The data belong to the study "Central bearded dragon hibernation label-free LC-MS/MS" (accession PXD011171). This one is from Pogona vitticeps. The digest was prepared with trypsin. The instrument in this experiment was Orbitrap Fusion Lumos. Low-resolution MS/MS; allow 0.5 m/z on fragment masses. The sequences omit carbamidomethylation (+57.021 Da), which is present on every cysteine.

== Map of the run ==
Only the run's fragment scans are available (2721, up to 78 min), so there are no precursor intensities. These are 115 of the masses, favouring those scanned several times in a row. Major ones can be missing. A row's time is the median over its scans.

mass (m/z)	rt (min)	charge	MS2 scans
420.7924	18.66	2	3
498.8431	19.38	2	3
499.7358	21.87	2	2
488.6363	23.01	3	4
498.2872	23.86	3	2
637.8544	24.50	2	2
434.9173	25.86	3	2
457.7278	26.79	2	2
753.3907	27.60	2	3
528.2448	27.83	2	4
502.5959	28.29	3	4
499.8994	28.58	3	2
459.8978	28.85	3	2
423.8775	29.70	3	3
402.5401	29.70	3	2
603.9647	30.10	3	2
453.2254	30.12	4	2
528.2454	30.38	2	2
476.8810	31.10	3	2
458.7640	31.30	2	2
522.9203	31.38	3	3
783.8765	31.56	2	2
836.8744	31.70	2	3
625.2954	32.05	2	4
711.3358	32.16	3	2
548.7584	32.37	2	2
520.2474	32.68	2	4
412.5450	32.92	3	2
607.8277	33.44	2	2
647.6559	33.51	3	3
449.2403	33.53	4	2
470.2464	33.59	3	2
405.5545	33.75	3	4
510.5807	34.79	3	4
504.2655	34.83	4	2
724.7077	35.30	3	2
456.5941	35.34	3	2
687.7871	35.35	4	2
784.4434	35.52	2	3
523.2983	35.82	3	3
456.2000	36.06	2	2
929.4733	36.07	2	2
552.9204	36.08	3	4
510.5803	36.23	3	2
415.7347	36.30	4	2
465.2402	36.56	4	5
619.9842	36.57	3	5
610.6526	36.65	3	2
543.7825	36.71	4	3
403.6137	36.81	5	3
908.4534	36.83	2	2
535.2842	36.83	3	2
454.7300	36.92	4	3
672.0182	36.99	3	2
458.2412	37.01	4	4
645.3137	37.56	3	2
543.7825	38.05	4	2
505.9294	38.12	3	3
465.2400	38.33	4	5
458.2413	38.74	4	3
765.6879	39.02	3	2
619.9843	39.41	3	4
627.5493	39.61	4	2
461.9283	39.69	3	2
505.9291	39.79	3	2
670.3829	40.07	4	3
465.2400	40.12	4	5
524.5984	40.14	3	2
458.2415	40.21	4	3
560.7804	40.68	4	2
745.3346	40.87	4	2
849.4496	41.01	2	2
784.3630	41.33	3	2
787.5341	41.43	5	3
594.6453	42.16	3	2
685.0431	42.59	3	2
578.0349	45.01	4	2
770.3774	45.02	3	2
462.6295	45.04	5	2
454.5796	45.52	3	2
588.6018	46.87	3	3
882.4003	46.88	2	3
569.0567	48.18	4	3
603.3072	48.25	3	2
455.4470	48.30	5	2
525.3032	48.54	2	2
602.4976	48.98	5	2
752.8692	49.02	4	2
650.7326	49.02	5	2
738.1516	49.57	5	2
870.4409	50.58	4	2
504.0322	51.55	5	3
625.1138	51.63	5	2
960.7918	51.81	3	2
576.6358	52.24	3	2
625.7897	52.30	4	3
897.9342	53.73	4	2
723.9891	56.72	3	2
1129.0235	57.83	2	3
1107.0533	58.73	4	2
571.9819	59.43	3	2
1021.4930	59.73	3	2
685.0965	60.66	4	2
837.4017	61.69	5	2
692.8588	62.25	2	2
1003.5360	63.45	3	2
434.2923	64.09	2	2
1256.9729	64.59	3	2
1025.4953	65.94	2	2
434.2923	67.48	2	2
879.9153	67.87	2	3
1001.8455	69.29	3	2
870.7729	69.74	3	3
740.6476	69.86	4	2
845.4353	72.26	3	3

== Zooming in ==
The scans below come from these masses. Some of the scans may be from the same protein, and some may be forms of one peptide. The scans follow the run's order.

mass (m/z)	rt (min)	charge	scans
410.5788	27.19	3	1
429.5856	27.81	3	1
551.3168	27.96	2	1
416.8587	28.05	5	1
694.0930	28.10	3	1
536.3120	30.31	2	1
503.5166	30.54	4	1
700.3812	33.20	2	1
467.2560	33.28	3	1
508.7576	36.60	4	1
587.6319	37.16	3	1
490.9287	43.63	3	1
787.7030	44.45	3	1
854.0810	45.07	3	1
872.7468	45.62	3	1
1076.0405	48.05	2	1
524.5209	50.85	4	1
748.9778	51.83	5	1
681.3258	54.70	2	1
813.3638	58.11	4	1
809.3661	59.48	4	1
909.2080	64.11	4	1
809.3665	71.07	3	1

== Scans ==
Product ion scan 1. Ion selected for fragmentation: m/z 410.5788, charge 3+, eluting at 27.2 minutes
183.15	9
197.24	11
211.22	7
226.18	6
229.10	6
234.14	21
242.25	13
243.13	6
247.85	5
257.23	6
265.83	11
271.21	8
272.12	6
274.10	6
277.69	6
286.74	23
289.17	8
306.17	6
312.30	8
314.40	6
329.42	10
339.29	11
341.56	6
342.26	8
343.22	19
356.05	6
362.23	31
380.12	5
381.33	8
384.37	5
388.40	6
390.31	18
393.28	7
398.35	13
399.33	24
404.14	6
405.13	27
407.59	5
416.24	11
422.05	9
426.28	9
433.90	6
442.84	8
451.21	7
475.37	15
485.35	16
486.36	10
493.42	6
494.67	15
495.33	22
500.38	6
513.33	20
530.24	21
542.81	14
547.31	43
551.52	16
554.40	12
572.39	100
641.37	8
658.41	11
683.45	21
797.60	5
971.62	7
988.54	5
First choice: KTGEEIGVLRK
Estimated probability: 0.90
Fragment matches:
572.39 y5+
286.74 y5++
343.22 y6++
551.52 y10++
658.41 b6+
362.23 b10+++
416.24 y3+ or b4+

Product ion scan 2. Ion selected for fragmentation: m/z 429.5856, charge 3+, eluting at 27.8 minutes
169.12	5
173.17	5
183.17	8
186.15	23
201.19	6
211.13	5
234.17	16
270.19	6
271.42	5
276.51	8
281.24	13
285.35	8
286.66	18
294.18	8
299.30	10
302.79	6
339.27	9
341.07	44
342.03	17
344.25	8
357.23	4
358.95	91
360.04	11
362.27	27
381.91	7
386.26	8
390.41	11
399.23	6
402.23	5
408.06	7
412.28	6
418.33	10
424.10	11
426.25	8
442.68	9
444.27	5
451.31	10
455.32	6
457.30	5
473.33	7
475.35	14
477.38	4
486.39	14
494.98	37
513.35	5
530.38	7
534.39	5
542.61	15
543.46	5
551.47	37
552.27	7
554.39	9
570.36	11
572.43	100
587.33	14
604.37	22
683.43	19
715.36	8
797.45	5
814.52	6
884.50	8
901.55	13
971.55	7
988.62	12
First choice: GKLSSNQPIKSK
Estimated probability: 0.99
Fragment matches:
234.17 y2+
362.27 y3+
475.35 y4+
572.43 y5+
286.66 y5++
814.52 y7+
901.55 y8+
451.31 y8++
988.62 y9+
494.98 y9++
551.47 y10++
186.15 b2+
299.30 b3+
386.26 b4+
473.33 b5+
587.33 b6+
294.18 b6++
715.36 b7+
344.25 y3-H2O+
457.30 y4-H2O+
554.39 y5-H2O+
683.43 y6-NH3+
797.45 y7-NH3+
884.50 y8-NH3+
971.55 y9-NH3+
169.12 b2-NH3+
281.24 b3-H2O+
455.32 b5-H2O+
285.35 b6-H2O++

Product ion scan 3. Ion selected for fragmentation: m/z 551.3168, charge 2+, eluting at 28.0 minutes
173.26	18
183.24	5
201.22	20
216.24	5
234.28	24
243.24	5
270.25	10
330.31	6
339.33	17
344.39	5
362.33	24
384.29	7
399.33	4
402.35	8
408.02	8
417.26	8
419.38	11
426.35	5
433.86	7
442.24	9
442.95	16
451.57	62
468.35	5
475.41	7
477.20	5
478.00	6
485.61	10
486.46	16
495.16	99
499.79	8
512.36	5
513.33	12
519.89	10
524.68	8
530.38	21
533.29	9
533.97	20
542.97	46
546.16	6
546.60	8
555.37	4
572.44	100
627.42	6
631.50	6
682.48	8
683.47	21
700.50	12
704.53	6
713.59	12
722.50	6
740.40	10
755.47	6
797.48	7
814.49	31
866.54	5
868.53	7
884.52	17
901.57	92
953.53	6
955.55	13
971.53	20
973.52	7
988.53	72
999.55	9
Relative to scan 2, this peptide measures about 185.12 Da lighter. Shared peaks include that scan's y3+, y4+, y5+, y7+, y8+, y8++, y9+ and y9++. Shifted by that mass: scan 2's b4+ to 201.22 (b2+ here), b6+ to 402.35 (b4+ here), b7+ to 530.38 (b5+ here).
First choice: LSSNQPIKSK
Estimated probability: 0.99
Fragment matches:
234.28 y2+
362.33 y3+
475.41 y4+
572.44 y5+
700.50 y6+
814.49 y7+
408.02 y7++
901.57 y8+
451.57 y8++
988.53 y9+
495.16 y9++
201.22 b2+
402.35 b4+
530.38 b5+
627.42 b6+
740.40 b7+
868.53 b8+
955.55 b9+
216.24 y2-H2O+
344.39 y3-H2O+
555.37 y5-NH3+
682.48 y6-H2O+
683.47 y6-NH3+
797.48 y7-NH3+
884.52 y8-NH3+
971.53 y9-NH3+
183.24 b2-H2O+
270.25 b3-H2O+
384.29 b4-H2O+
512.36 b5-H2O+
513.33 b5-NH3+
722.50 b7-H2O+
173.26 a2+

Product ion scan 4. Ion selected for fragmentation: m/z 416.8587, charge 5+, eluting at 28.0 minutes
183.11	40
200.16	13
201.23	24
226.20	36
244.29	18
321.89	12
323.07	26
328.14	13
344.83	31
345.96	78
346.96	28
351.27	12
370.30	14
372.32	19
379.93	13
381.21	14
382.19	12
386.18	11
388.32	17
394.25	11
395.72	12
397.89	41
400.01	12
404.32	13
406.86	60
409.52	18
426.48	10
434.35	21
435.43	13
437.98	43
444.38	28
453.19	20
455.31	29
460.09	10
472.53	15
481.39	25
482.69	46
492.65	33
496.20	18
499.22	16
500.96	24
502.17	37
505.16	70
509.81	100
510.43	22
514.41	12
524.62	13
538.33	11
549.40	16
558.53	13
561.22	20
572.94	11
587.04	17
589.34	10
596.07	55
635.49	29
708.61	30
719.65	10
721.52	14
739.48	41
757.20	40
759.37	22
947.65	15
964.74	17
First choice: LSAKPAPPKPEPKPKKAAPK
Estimated probability: 0.99
Fragment matches:
386.18 y4+
514.41 y5+
321.89 y6++
739.48 y7+
964.74 y9+
596.07 y11++
397.89 y11+++
708.61 y13++
757.20 y14++
505.16 y14+++
561.22 y16+++
226.20 y2-H2O+
721.52 y7-H2O+
947.65 y9-NH3+
183.11 b2-H2O+
244.29 y2+ or a3+

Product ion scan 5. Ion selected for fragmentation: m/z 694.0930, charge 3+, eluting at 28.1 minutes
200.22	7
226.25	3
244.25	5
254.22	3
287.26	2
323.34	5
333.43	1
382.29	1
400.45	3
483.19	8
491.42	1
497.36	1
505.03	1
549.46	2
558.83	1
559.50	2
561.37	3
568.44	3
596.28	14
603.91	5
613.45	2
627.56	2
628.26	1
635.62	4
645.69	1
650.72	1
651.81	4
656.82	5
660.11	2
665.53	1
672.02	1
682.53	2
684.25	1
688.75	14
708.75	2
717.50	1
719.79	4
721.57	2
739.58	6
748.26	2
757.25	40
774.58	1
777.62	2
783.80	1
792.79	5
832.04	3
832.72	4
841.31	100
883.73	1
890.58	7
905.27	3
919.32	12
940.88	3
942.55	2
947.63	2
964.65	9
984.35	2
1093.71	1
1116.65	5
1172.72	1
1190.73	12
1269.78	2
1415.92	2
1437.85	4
Same neutral mass as scan 4, in a different charge state and at about the same time. Recurring here: that scan's y7+, y9+, y11++ and y14++.
First choice: LSAKPAPPKPEPKPKKAAPK
Estimated probability: 0.99
Fragment matches:
739.58 y7+
964.65 y9+
483.19 y9++
1093.71 y10+
1190.73 y11+
596.28 y11++
1415.92 y13+
757.25 y14++
792.79 y15++
841.31 y16++
905.27 y17++
940.88 y18++
627.56 y18+++
400.45 b4+
568.44 b6+
890.58 b9+
1116.65 b11+
919.32 b18++
226.25 y2-H2O+
947.63 y9-NH3+
832.04 y16-H2O++
254.22 b3-H2O+

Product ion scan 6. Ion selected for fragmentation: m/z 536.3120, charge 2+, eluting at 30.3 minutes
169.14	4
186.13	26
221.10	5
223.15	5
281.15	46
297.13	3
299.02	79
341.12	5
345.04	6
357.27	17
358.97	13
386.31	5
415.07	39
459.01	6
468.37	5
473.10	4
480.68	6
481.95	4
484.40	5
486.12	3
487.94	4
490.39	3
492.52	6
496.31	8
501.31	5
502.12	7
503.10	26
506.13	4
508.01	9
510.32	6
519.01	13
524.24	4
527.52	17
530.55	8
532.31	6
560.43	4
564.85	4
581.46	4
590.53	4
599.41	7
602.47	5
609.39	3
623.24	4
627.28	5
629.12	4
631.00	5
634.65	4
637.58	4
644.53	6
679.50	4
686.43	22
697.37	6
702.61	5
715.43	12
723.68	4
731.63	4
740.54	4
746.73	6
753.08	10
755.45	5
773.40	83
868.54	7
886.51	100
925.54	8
Against scan 2, this peptide measures about 215.13 Da lighter. The peaks in common include that scan's b2+, b4+ and b7+. Shifted by that mass: scan 2's y5+ to 357.27 (y3+ here), y7+ to 599.41 (y5+ here), y8+ to 686.43 (y6+ here), y9+ to 773.40 (y7+ here).
First choice: GKLSSNQPIK
Estimated probability: 0.99
Fragment matches:
357.27 y3+
599.41 y5+
686.43 y6+
773.40 y7+
886.51 y8+
508.01 y9++
186.13 b2+
386.31 b4+
715.43 b7+
925.54 b9+
468.37 y4-NH3+
755.45 y7-H2O+
868.54 y8-H2O+
169.14 b2-NH3+
281.15 b3-H2O+
697.37 b7-H2O+
527.52 prec-H2O++

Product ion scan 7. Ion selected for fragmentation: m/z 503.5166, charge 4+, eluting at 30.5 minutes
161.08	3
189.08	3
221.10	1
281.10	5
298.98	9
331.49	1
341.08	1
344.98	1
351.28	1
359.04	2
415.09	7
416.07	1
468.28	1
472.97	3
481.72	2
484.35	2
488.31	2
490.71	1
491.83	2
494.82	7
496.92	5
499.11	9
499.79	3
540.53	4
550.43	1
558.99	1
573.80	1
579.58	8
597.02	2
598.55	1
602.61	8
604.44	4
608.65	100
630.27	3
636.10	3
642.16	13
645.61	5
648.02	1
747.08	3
First choice: STSSRPTSQSPSRHIQVR
Estimated probability: 0.99
Fragment matches:
496.92 y8++
540.53 y9++
604.44 y10++
747.08 y13++
579.58 y15+++
608.65 y16+++
642.16 y17+++
189.08 b2+
161.08 a2+
602.61 b12++ or y16-H2O+++
499.11 prec-H2O++++

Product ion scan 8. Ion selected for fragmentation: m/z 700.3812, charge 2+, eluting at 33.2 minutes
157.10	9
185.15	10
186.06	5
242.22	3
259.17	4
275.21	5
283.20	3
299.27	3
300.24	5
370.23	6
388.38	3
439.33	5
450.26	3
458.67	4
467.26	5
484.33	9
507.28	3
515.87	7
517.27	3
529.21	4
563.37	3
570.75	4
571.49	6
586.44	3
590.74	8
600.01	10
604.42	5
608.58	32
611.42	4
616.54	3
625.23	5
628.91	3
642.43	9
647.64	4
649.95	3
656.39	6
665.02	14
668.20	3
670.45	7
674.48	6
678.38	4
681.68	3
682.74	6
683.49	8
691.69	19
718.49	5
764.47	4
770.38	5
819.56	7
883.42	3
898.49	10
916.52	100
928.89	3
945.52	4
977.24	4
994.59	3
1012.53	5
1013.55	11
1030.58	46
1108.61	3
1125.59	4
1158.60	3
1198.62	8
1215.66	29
First choice: ALGQNPTNSEIKK
Estimated probability: 0.99
Fragment matches:
275.21 y2+
388.38 y3+
517.27 y4+
604.42 y5+
718.49 y6+
819.56 y7+
916.52 y8+
1030.58 y9+
515.87 y9++
1158.60 y10+
1215.66 y11+
608.58 y11++
665.02 y12++
185.15 b2+
242.22 b3+
370.23 b4+
484.33 b5+
883.42 b9+
1125.59 b11+
586.44 y5-H2O+
898.49 y8-H2O+
1013.55 y9-NH3+
1198.62 y11-NH3+
467.26 b5-NH3+
563.37 b6-H2O+
1108.61 b11-NH3+
157.10 a2+
691.69 prec-H2O++

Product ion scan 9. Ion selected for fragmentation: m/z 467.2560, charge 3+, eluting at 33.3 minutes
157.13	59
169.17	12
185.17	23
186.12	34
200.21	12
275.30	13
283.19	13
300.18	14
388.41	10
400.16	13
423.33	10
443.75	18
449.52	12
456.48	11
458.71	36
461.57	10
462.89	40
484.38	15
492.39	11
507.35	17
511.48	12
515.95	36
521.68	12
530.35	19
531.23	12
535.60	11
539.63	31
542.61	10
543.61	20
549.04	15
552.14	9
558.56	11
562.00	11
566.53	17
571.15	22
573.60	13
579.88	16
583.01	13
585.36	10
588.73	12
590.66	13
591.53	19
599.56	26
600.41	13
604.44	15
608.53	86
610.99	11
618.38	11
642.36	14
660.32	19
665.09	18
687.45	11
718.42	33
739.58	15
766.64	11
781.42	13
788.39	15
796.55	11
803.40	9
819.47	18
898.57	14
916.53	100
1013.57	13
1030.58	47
Same neutral mass as scan 8, in a different charge state and at about the same time. The peaks in common include that scan's y5+, y6+, y7+, y8+, y9+, y9++, y11++ and y12++.
First choice: ALGQNPTNSEIKK
Estimated probability: 0.99
Fragment matches:
275.30 y2+
388.41 y3+
604.44 y5+
718.42 y6+
819.47 y7+
916.53 y8+
458.71 y8++
1030.58 y9+
515.95 y9++
579.88 y10++
608.53 y11++
665.09 y12++
185.17 b2+
484.38 b5+
1013.57 y9-NH3+
618.38 b12-H2O++
157.13 a2+
461.57 prec-H2O+++

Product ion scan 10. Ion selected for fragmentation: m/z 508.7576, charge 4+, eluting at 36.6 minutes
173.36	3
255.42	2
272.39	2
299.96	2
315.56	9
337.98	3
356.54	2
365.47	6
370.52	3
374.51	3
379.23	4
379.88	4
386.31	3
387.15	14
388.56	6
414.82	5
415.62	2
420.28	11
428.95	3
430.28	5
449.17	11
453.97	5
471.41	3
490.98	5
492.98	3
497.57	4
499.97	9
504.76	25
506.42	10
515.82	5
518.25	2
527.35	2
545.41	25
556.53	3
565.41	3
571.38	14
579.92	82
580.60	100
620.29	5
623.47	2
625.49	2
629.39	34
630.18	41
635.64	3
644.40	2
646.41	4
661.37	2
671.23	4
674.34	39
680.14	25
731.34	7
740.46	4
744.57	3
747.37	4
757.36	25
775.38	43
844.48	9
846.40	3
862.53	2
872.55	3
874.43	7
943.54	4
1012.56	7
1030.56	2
First choice: DRTGDETVFDRPKEAPAK
Estimated probability: 0.99
Fragment matches:
386.31 y4+
740.46 y7+
449.17 y8++
506.42 y9++
579.92 y10++
387.15 y10+++
629.39 y11++
420.28 y11+++
680.14 y12++
744.57 y13++
430.28 b4+
545.41 b5+
674.34 b6+
775.38 b7+
874.43 b8+
943.54 b17++
625.49 y6-H2O+
527.35 b5-H2O+
757.36 b7-H2O+
747.37 a7+
846.40 a8+

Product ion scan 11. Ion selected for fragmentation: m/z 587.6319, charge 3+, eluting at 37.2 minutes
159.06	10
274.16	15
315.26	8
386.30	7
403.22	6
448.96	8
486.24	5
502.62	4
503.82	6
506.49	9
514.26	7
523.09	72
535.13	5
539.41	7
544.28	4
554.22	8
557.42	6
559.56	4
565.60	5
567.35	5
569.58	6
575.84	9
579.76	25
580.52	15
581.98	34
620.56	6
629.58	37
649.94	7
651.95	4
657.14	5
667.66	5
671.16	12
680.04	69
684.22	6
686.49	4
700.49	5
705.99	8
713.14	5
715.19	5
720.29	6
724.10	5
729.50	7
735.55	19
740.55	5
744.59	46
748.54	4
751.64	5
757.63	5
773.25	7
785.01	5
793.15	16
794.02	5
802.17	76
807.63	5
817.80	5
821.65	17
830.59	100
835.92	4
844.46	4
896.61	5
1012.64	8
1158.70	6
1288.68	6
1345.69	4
Against scan 10, this peptide measures about 271.13 Da lighter. Recurring here: that scan's y4+, y7+, y8++, y9++, y10++, y11++, y12++ and y13++. Shifted by that mass: scan 10's b4+ to 159.06 (b2+ here), b5+ to 274.16 (b3+ here), b6+ to 403.22 (b4+ here).
First choice: TGDETVFDRPKEAPAK
Estimated probability: 0.99
Fragment matches:
315.26 y3+
386.30 y4+
740.55 y7+
896.61 y8+
448.96 y8++
506.49 y9++
1158.70 y10+
579.76 y10++
629.58 y11++
680.04 y12++
744.59 y13++
802.17 y14++
830.59 y15++
554.22 y15+++
159.06 b2+
274.16 b3+
403.22 b4+
724.10 b13++
671.16 y12-H2O++
735.55 y13-H2O++
793.15 y14-H2O++
821.65 y15-H2O++
486.24 b5-H2O+
581.98 prec-H2O+++

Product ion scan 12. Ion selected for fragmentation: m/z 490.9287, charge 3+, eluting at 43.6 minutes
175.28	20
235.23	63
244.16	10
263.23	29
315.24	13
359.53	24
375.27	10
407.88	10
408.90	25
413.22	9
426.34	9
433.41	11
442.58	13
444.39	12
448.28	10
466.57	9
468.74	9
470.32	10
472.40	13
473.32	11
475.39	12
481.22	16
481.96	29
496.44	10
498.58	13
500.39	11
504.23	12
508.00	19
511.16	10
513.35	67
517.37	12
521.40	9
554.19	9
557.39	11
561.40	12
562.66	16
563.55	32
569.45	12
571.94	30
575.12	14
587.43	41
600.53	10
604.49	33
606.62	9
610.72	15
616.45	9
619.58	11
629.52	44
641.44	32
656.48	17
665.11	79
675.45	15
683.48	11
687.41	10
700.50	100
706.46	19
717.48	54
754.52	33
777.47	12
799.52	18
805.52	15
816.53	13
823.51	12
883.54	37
First choice: AAADQMEIKPLQR
Estimated probability: 0.99
Fragment matches:
175.28 y1+
513.35 y4+
641.44 y5+
754.52 y6+
883.54 y7+
442.58 y7++
508.00 y8++
571.94 y9++
629.52 y10++
665.11 y11++
700.50 y12++

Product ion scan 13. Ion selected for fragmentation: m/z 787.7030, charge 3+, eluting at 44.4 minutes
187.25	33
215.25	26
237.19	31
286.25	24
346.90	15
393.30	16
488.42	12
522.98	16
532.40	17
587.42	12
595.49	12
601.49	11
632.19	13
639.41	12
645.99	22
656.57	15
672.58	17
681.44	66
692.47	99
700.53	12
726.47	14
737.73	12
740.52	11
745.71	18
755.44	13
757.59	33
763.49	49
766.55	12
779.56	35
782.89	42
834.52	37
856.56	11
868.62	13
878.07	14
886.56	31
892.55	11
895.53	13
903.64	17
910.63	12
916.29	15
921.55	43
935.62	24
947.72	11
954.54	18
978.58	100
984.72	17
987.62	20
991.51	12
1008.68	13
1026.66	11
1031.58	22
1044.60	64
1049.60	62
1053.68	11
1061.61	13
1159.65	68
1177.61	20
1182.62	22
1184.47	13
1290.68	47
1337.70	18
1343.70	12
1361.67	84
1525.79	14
First choice: TYQVM[Oxidation]KQCEQAGSAAPSVFSR
Estimated probability: 0.99
Fragment matches:
595.49 y5+
692.47 y6+
346.90 y6++
763.49 y7+
834.52 y8+
921.55 y9+
978.58 y10+
1049.60 y11+
1177.61 y12+
935.62 y17++
393.30 b3+
639.41 b5+
895.53 b7+
1184.47 b9+
1031.58 y11-H2O+
755.44 b13-H2O++
237.19 a2+

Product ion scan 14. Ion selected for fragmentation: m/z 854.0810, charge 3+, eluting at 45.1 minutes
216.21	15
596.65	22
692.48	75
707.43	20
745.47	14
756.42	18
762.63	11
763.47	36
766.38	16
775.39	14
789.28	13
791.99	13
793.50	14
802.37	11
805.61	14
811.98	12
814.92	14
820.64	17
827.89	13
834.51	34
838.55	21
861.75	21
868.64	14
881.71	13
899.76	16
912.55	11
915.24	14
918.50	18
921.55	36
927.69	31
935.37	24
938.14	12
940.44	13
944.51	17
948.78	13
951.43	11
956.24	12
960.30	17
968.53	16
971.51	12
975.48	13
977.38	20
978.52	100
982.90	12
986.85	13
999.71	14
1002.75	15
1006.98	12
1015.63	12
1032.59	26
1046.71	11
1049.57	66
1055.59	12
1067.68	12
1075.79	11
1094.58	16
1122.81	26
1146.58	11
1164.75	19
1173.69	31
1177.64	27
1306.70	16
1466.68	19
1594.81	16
Relative to scan 13, this peptide measures about 199.13 Da heavier. The peaks in common include scan 13's y7+, y8+, y9+, y10+, y11+ and y12+. Shifted by that mass: that scan's b5+ to 838.55 (b7+ here), b7+ to 1094.58 (b9+ here).
First choice: SKTYQVMKQCEQAGSAAPSVFSR
Estimated probability: 0.99
Fragment matches:
763.47 y7+
834.51 y8+
921.55 y9+
978.52 y10+
1049.57 y11+
1177.64 y12+
1306.70 y13+
1466.68 y14+
1594.81 y15+
927.69 y17++
977.38 y18++
1122.81 y20++
216.21 b2+
707.43 b6+
838.55 b7+
1094.58 b9+
756.42 b12++
791.99 b13++
820.64 b14++
899.76 b16++
935.37 b17++
745.47 y7-H2O+
918.50 y17-H2O++
1067.68 b20-H2O++
692.48 y6+ or b11++

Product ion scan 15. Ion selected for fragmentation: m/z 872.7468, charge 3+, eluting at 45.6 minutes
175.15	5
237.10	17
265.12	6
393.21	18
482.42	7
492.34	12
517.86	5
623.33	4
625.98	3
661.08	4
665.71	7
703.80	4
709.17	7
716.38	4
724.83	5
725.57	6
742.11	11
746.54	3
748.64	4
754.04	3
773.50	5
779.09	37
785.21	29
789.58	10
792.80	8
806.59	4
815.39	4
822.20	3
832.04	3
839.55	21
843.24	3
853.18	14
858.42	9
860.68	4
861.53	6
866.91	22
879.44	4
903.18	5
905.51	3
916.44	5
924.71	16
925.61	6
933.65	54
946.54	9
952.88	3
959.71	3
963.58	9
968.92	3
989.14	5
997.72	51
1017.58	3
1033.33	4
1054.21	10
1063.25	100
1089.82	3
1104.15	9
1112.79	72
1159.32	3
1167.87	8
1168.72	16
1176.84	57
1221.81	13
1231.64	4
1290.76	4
First choice: TYQVMKQCEQAGSAAPSVFSRDR
Estimated probability: 0.99
Fragment matches:
175.15 y1+
963.58 y8+
482.42 y8++
517.86 y9++
661.08 y13++
789.58 y15++
933.65 y17++
997.72 y18++
1063.25 y19++
1112.79 y20++
742.11 y20+++
1176.84 y21++
839.55 y22+++
265.12 b2+
393.21 b3+
492.34 b4+
623.33 b5+
879.44 b7+
1168.72 b9+
1221.81 b22++
946.54 y8-NH3+
1017.58 y9-NH3+
924.71 y17-H2O++
1054.21 y19-H2O++
1167.87 y21-H2O++
861.53 b7-H2O+
237.10 a2+

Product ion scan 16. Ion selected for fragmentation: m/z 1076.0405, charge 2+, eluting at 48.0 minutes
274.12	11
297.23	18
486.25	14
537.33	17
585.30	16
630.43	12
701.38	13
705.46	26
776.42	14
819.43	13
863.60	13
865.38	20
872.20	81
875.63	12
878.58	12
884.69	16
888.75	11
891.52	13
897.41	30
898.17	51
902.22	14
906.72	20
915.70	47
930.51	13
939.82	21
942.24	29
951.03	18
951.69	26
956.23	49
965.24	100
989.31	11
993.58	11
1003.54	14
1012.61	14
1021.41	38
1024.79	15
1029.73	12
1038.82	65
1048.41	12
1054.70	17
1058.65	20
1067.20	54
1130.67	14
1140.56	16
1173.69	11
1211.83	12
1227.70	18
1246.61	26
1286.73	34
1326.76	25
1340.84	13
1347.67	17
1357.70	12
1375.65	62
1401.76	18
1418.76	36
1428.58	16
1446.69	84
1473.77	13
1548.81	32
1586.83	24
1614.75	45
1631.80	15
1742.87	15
Relative to scan 11, this peptide measures about 390.19 Da heavier. Shared peaks include scan 11's b3+. Shifted by that mass, divided by the ion's charge: that scan's y3+ to 705.46 (y7+ here), y4+ to 776.42 (y8+ here), y7+ to 1130.67 (y11+ here), y8+ to 1286.73 (y12+ here), y9++ to 701.38 (y13++ here).
First choice: TGDETVFDRPKEAPAKSVFG
Estimated probability: 0.99
Fragment matches:
537.33 y5+
705.46 y7+
776.42 y8+
1130.67 y11+
1286.73 y12+
1401.76 y13+
701.38 y13++
1548.81 y14+
274.12 b3+
865.38 b8+
1021.41 b9+
1246.61 b11+
1375.65 b12+
1446.69 b13+
1614.75 b15+
1742.87 b16+
872.20 b16++
915.70 b17++
965.24 b18++
1038.82 b19++
930.51 y17-H2O++
486.25 b5-H2O+
585.30 b6-H2O+
1003.54 b9-H2O+
1357.70 b12-H2O+
1347.67 a12+
1586.83 a15+
1067.20 prec-H2O++

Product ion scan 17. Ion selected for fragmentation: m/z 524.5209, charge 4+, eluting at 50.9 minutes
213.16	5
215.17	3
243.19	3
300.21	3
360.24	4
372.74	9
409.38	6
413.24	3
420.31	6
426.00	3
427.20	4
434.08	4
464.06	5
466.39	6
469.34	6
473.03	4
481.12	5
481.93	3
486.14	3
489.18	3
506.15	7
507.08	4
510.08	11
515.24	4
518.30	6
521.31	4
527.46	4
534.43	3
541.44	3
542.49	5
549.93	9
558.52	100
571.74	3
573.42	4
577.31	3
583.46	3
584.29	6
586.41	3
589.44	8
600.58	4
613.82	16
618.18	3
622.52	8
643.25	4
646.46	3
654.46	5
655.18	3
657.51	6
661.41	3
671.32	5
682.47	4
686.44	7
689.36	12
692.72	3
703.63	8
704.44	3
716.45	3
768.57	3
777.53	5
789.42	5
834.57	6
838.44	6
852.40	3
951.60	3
First choice: ELSPDFYQPGPEYLKRR
Estimated probability: 0.99
Fragment matches:
510.08 y8++
558.52 y9++
372.74 y9+++
703.63 y11++
243.19 b2+
427.20 b4+
689.36 b6+
852.40 b7+
215.17 a2+
613.82 y10-NH3++ or y10-H2O++

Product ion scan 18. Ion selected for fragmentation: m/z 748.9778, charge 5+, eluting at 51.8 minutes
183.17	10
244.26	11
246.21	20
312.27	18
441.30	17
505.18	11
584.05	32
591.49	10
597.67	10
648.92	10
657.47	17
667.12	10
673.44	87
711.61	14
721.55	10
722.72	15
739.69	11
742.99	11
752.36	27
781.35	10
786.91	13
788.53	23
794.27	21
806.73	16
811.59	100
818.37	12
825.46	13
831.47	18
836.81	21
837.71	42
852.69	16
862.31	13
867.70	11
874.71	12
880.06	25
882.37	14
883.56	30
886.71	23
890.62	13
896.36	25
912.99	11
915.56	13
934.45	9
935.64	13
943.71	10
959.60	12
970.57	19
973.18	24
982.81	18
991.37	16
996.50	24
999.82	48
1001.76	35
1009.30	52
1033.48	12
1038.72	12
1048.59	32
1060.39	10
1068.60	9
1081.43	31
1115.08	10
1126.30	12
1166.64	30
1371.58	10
First choice: TSPITPPMDYEEESFPESKLPAKPVSPEPKADVK
Estimated probability: 0.99
Fragment matches:
246.21 y2+
657.47 y6+
883.56 y8+
970.57 y9+
1166.64 y11+
584.05 y11++
852.69 y16++
896.36 y17++
1009.30 y19++
673.44 y19+++
1126.30 y21++
794.27 y22+++
973.18 y26+++
1081.43 y29+++
1115.08 y30+++
825.46 b8+

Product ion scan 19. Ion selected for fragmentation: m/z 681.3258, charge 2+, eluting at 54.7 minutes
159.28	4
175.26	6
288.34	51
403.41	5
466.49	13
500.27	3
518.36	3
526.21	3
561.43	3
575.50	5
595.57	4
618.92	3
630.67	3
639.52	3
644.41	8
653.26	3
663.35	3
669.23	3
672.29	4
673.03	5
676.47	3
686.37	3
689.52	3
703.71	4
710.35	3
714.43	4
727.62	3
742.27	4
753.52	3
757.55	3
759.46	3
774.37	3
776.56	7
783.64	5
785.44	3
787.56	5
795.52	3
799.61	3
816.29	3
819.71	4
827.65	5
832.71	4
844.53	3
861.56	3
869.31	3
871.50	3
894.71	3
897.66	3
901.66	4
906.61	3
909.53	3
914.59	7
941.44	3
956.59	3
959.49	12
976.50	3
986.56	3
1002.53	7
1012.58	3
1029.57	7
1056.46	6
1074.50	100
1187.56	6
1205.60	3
First choice: [Acetyl]-SWDSLRGDDLR
Estimated probability: 0.99
Fragment matches:
175.26 y1+
575.50 y5+
466.49 y8++
787.56 b6+
959.49 b8+
1074.50 b9+
1187.56 b10+
714.43 y6-NH3+
914.59 y8-NH3+
1029.57 y9-NH3+
941.44 b8-H2O+
288.34 y2+ or a2+
159.28 imm. W

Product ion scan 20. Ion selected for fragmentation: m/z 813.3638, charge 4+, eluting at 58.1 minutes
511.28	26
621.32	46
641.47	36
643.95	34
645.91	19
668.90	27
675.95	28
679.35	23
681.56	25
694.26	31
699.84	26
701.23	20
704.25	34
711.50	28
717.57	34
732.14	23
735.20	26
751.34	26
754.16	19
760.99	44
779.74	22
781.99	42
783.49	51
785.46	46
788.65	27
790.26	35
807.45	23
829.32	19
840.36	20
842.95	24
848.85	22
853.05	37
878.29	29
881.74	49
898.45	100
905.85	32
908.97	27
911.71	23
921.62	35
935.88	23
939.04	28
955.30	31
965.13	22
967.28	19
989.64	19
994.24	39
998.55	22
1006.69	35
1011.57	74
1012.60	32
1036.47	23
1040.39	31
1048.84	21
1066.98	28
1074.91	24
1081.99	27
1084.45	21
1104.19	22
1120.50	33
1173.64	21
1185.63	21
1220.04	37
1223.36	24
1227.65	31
First choice: MKEEEVEELM[Oxidation]KGQEDSNGCINYEAFVR
Estimated probability: 0.55
Also possible: M[Oxidation]KEEEVEELMKGQEDSNGCINYEAFVR (0.30)
Fragment matches, taking the likeliest candidate:
621.32 y5+
898.45 y7+
1011.57 y8+
994.24 y17++
1040.39 b18++
694.26 b18+++
1120.50 b19++
911.71 b15++ or y23+++
1012.60 y8+ M+1

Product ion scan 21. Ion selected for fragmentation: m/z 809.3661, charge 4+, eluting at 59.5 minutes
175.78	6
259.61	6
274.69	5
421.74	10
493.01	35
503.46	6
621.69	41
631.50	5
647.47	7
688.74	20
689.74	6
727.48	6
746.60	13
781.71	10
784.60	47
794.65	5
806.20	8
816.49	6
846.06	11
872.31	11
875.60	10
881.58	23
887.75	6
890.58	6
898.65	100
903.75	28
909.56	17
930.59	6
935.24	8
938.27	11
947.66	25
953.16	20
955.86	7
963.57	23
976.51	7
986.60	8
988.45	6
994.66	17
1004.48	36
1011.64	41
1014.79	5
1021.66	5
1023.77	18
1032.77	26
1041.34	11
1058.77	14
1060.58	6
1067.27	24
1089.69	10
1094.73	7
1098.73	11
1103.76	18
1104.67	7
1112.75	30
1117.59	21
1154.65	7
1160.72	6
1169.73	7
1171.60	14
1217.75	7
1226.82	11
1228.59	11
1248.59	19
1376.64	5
First choice: MKEEEVEELMKGQEDSNGCINYEAFVR
Estimated probability: 0.99
Fragment matches:
621.69 y5+
784.60 y6+
898.65 y7+
1011.64 y8+
1171.60 y9+
1228.59 y10+
647.47 b5+
746.60 b6+
875.60 b7+
1117.59 b9+
1248.59 b10+
1376.64 b11+
781.71 b13++
846.06 b14++
903.75 b15++
1032.77 b18++
1112.75 b19++
872.31 b22+++
881.58 y7-NH3+
1154.65 y9-NH3+
938.27 b16-H2O++
1023.77 b18-H2O++
1103.76 b19-H2O++
976.51 a8+
1089.69 a9+
688.74 b11++ or b18+++

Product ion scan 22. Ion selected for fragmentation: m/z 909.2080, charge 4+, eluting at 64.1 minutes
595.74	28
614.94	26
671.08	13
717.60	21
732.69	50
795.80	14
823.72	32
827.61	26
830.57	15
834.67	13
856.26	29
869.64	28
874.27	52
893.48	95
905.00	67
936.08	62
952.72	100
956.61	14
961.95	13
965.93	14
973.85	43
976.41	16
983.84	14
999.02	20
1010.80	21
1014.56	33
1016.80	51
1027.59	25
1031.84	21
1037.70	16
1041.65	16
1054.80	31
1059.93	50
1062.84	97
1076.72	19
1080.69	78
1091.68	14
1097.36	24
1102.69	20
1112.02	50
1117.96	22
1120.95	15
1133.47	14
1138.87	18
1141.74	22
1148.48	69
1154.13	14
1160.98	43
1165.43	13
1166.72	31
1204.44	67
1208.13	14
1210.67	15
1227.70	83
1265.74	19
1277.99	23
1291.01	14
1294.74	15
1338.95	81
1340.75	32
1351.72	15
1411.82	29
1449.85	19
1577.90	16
First choice: AAADQMEIKPLQRIEQEGDVALFQGYHSYAVR
Estimated probability: 0.99
Fragment matches:
732.69 y6+
952.72 y8+
1080.69 y9+
1227.70 y10+
1340.75 y11+
1411.82 y12+
1091.68 y19++
1338.95 y23++
717.60 b7+
830.57 b8+
1062.84 b19++
1112.02 b20++
1204.44 b22++
1277.99 b23++
1210.67 y10-NH3+
1037.70 b10-H2O+
1138.87 b21-H2O++
905.00 prec-H2O++++

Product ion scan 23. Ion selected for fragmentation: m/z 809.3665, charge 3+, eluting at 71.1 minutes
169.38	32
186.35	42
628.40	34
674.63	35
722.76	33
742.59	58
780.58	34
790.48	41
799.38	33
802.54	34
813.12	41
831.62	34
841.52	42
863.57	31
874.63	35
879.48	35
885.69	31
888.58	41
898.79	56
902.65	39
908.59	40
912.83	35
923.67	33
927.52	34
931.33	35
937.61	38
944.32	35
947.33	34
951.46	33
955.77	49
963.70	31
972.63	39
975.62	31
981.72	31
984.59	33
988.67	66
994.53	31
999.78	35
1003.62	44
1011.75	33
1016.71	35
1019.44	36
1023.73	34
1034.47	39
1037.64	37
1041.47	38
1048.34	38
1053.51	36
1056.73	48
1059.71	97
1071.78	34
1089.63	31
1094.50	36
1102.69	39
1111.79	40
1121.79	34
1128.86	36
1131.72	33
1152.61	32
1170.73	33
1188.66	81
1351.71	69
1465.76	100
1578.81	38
First choice: GQEDSNGCINYEAFVRHIMSV
Estimated probability: 0.99
Fragment matches:
841.52 y7+
988.67 y8+
1059.71 y9+
1188.66 y10+
1351.71 y11+
1465.76 y12+
1578.81 y13+
898.79 y15++
955.77 y16++
1056.73 y18++
1111.79 b19++

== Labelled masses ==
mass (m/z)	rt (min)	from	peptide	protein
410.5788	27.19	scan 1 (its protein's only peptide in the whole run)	KTGEEIGVLRK	LRRC9 (rests on one peptide)
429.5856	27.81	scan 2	GKLSSNQPIKSK	Musculoskeletal embryonic nuclear protein 1 (A0A6J0U215)
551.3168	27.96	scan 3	LSSNQPIKSK	Musculoskeletal embryonic nuclear protein 1 (A0A6J0U215)
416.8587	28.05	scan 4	LSAKPAPPKPEPKPKKAAPK	HMGN2
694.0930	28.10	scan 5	LSAKPAPPKPEPKPKKAAPK	HMGN2
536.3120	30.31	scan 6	GKLSSNQPIK	Musculoskeletal embryonic nuclear protein 1 (A0A6J0U215)
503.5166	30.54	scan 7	STSSRPTSQSPSRHIQVR	JPH2
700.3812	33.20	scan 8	ALGQNPTNSEIKK	MYL1
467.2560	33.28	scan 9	ALGQNPTNSEIKK	MYL1
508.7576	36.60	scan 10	DRTGDETVFDRPKEAPAK	Musculoskeletal embryonic nuclear protein 1 (A0A6J0U215)
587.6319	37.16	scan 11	TGDETVFDRPKEAPAK	Musculoskeletal embryonic nuclear protein 1 (A0A6J0U215)
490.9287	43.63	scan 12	AAADQMEIKPLQR	JPH2
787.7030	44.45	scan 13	TYQVM[Oxidation]KQCEQAGSAAPSVFSR	Musculoskeletal embryonic nuclear protein 1 (A0A6J0U215)
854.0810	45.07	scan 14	SKTYQVMKQCEQAGSAAPSVFSR	Musculoskeletal embryonic nuclear protein 1 (A0A6J0U215)
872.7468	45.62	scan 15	TYQVMKQCEQAGSAAPSVFSRDR	Musculoskeletal embryonic nuclear protein 1 (A0A6J0U215)
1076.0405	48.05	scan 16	TGDETVFDRPKEAPAKSVFG	Musculoskeletal embryonic nuclear protein 1 (A0A6J0U215)
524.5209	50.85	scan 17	ELSPDFYQPGPEYLKRR	JPH2
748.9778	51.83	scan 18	TSPITPPMDYEEESFPESKLPAKPVSPEPKADVK	JPH2
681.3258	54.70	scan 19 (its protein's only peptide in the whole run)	[Acetyl]-SWDSLRGDDLR	DUSP13B (rests on one peptide)
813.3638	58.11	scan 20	MKEEEVEELM[Oxidation]KGQEDSNGCINYEAFVR (site uncertain)	MYL1
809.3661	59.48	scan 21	MKEEEVEELMKGQEDSNGCINYEAFVR	MYL1
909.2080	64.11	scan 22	AAADQMEIKPLQRIEQEGDVALFQGYHSYAVR	JPH2
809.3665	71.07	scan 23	GQEDSNGCINYEAFVRHIMSV	MYL1

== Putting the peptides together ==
- Scans 2, 3, 6, 10, 11, 13, 14, 15 and 16: 9 peptides of Musculoskeletal embryonic nuclear protein 1 (LOC110080623, A0A6J0U215). These scans cover residues 24-78 of its 78 residues.
- Scans 7, 12, 17, 18 and 22: 5 peptides of Junctophilin (JPH2, A0A6J0SFH7). These scans cover residues 419-435 and 540-623 of its 745 residues.
- Scans 8, 9, 20, 21 and 23: 3 peptides of Calglandulin (MYL1, A0A6J0SRC1). These scans cover residues 76-88 and 158-189 of its 189 residues.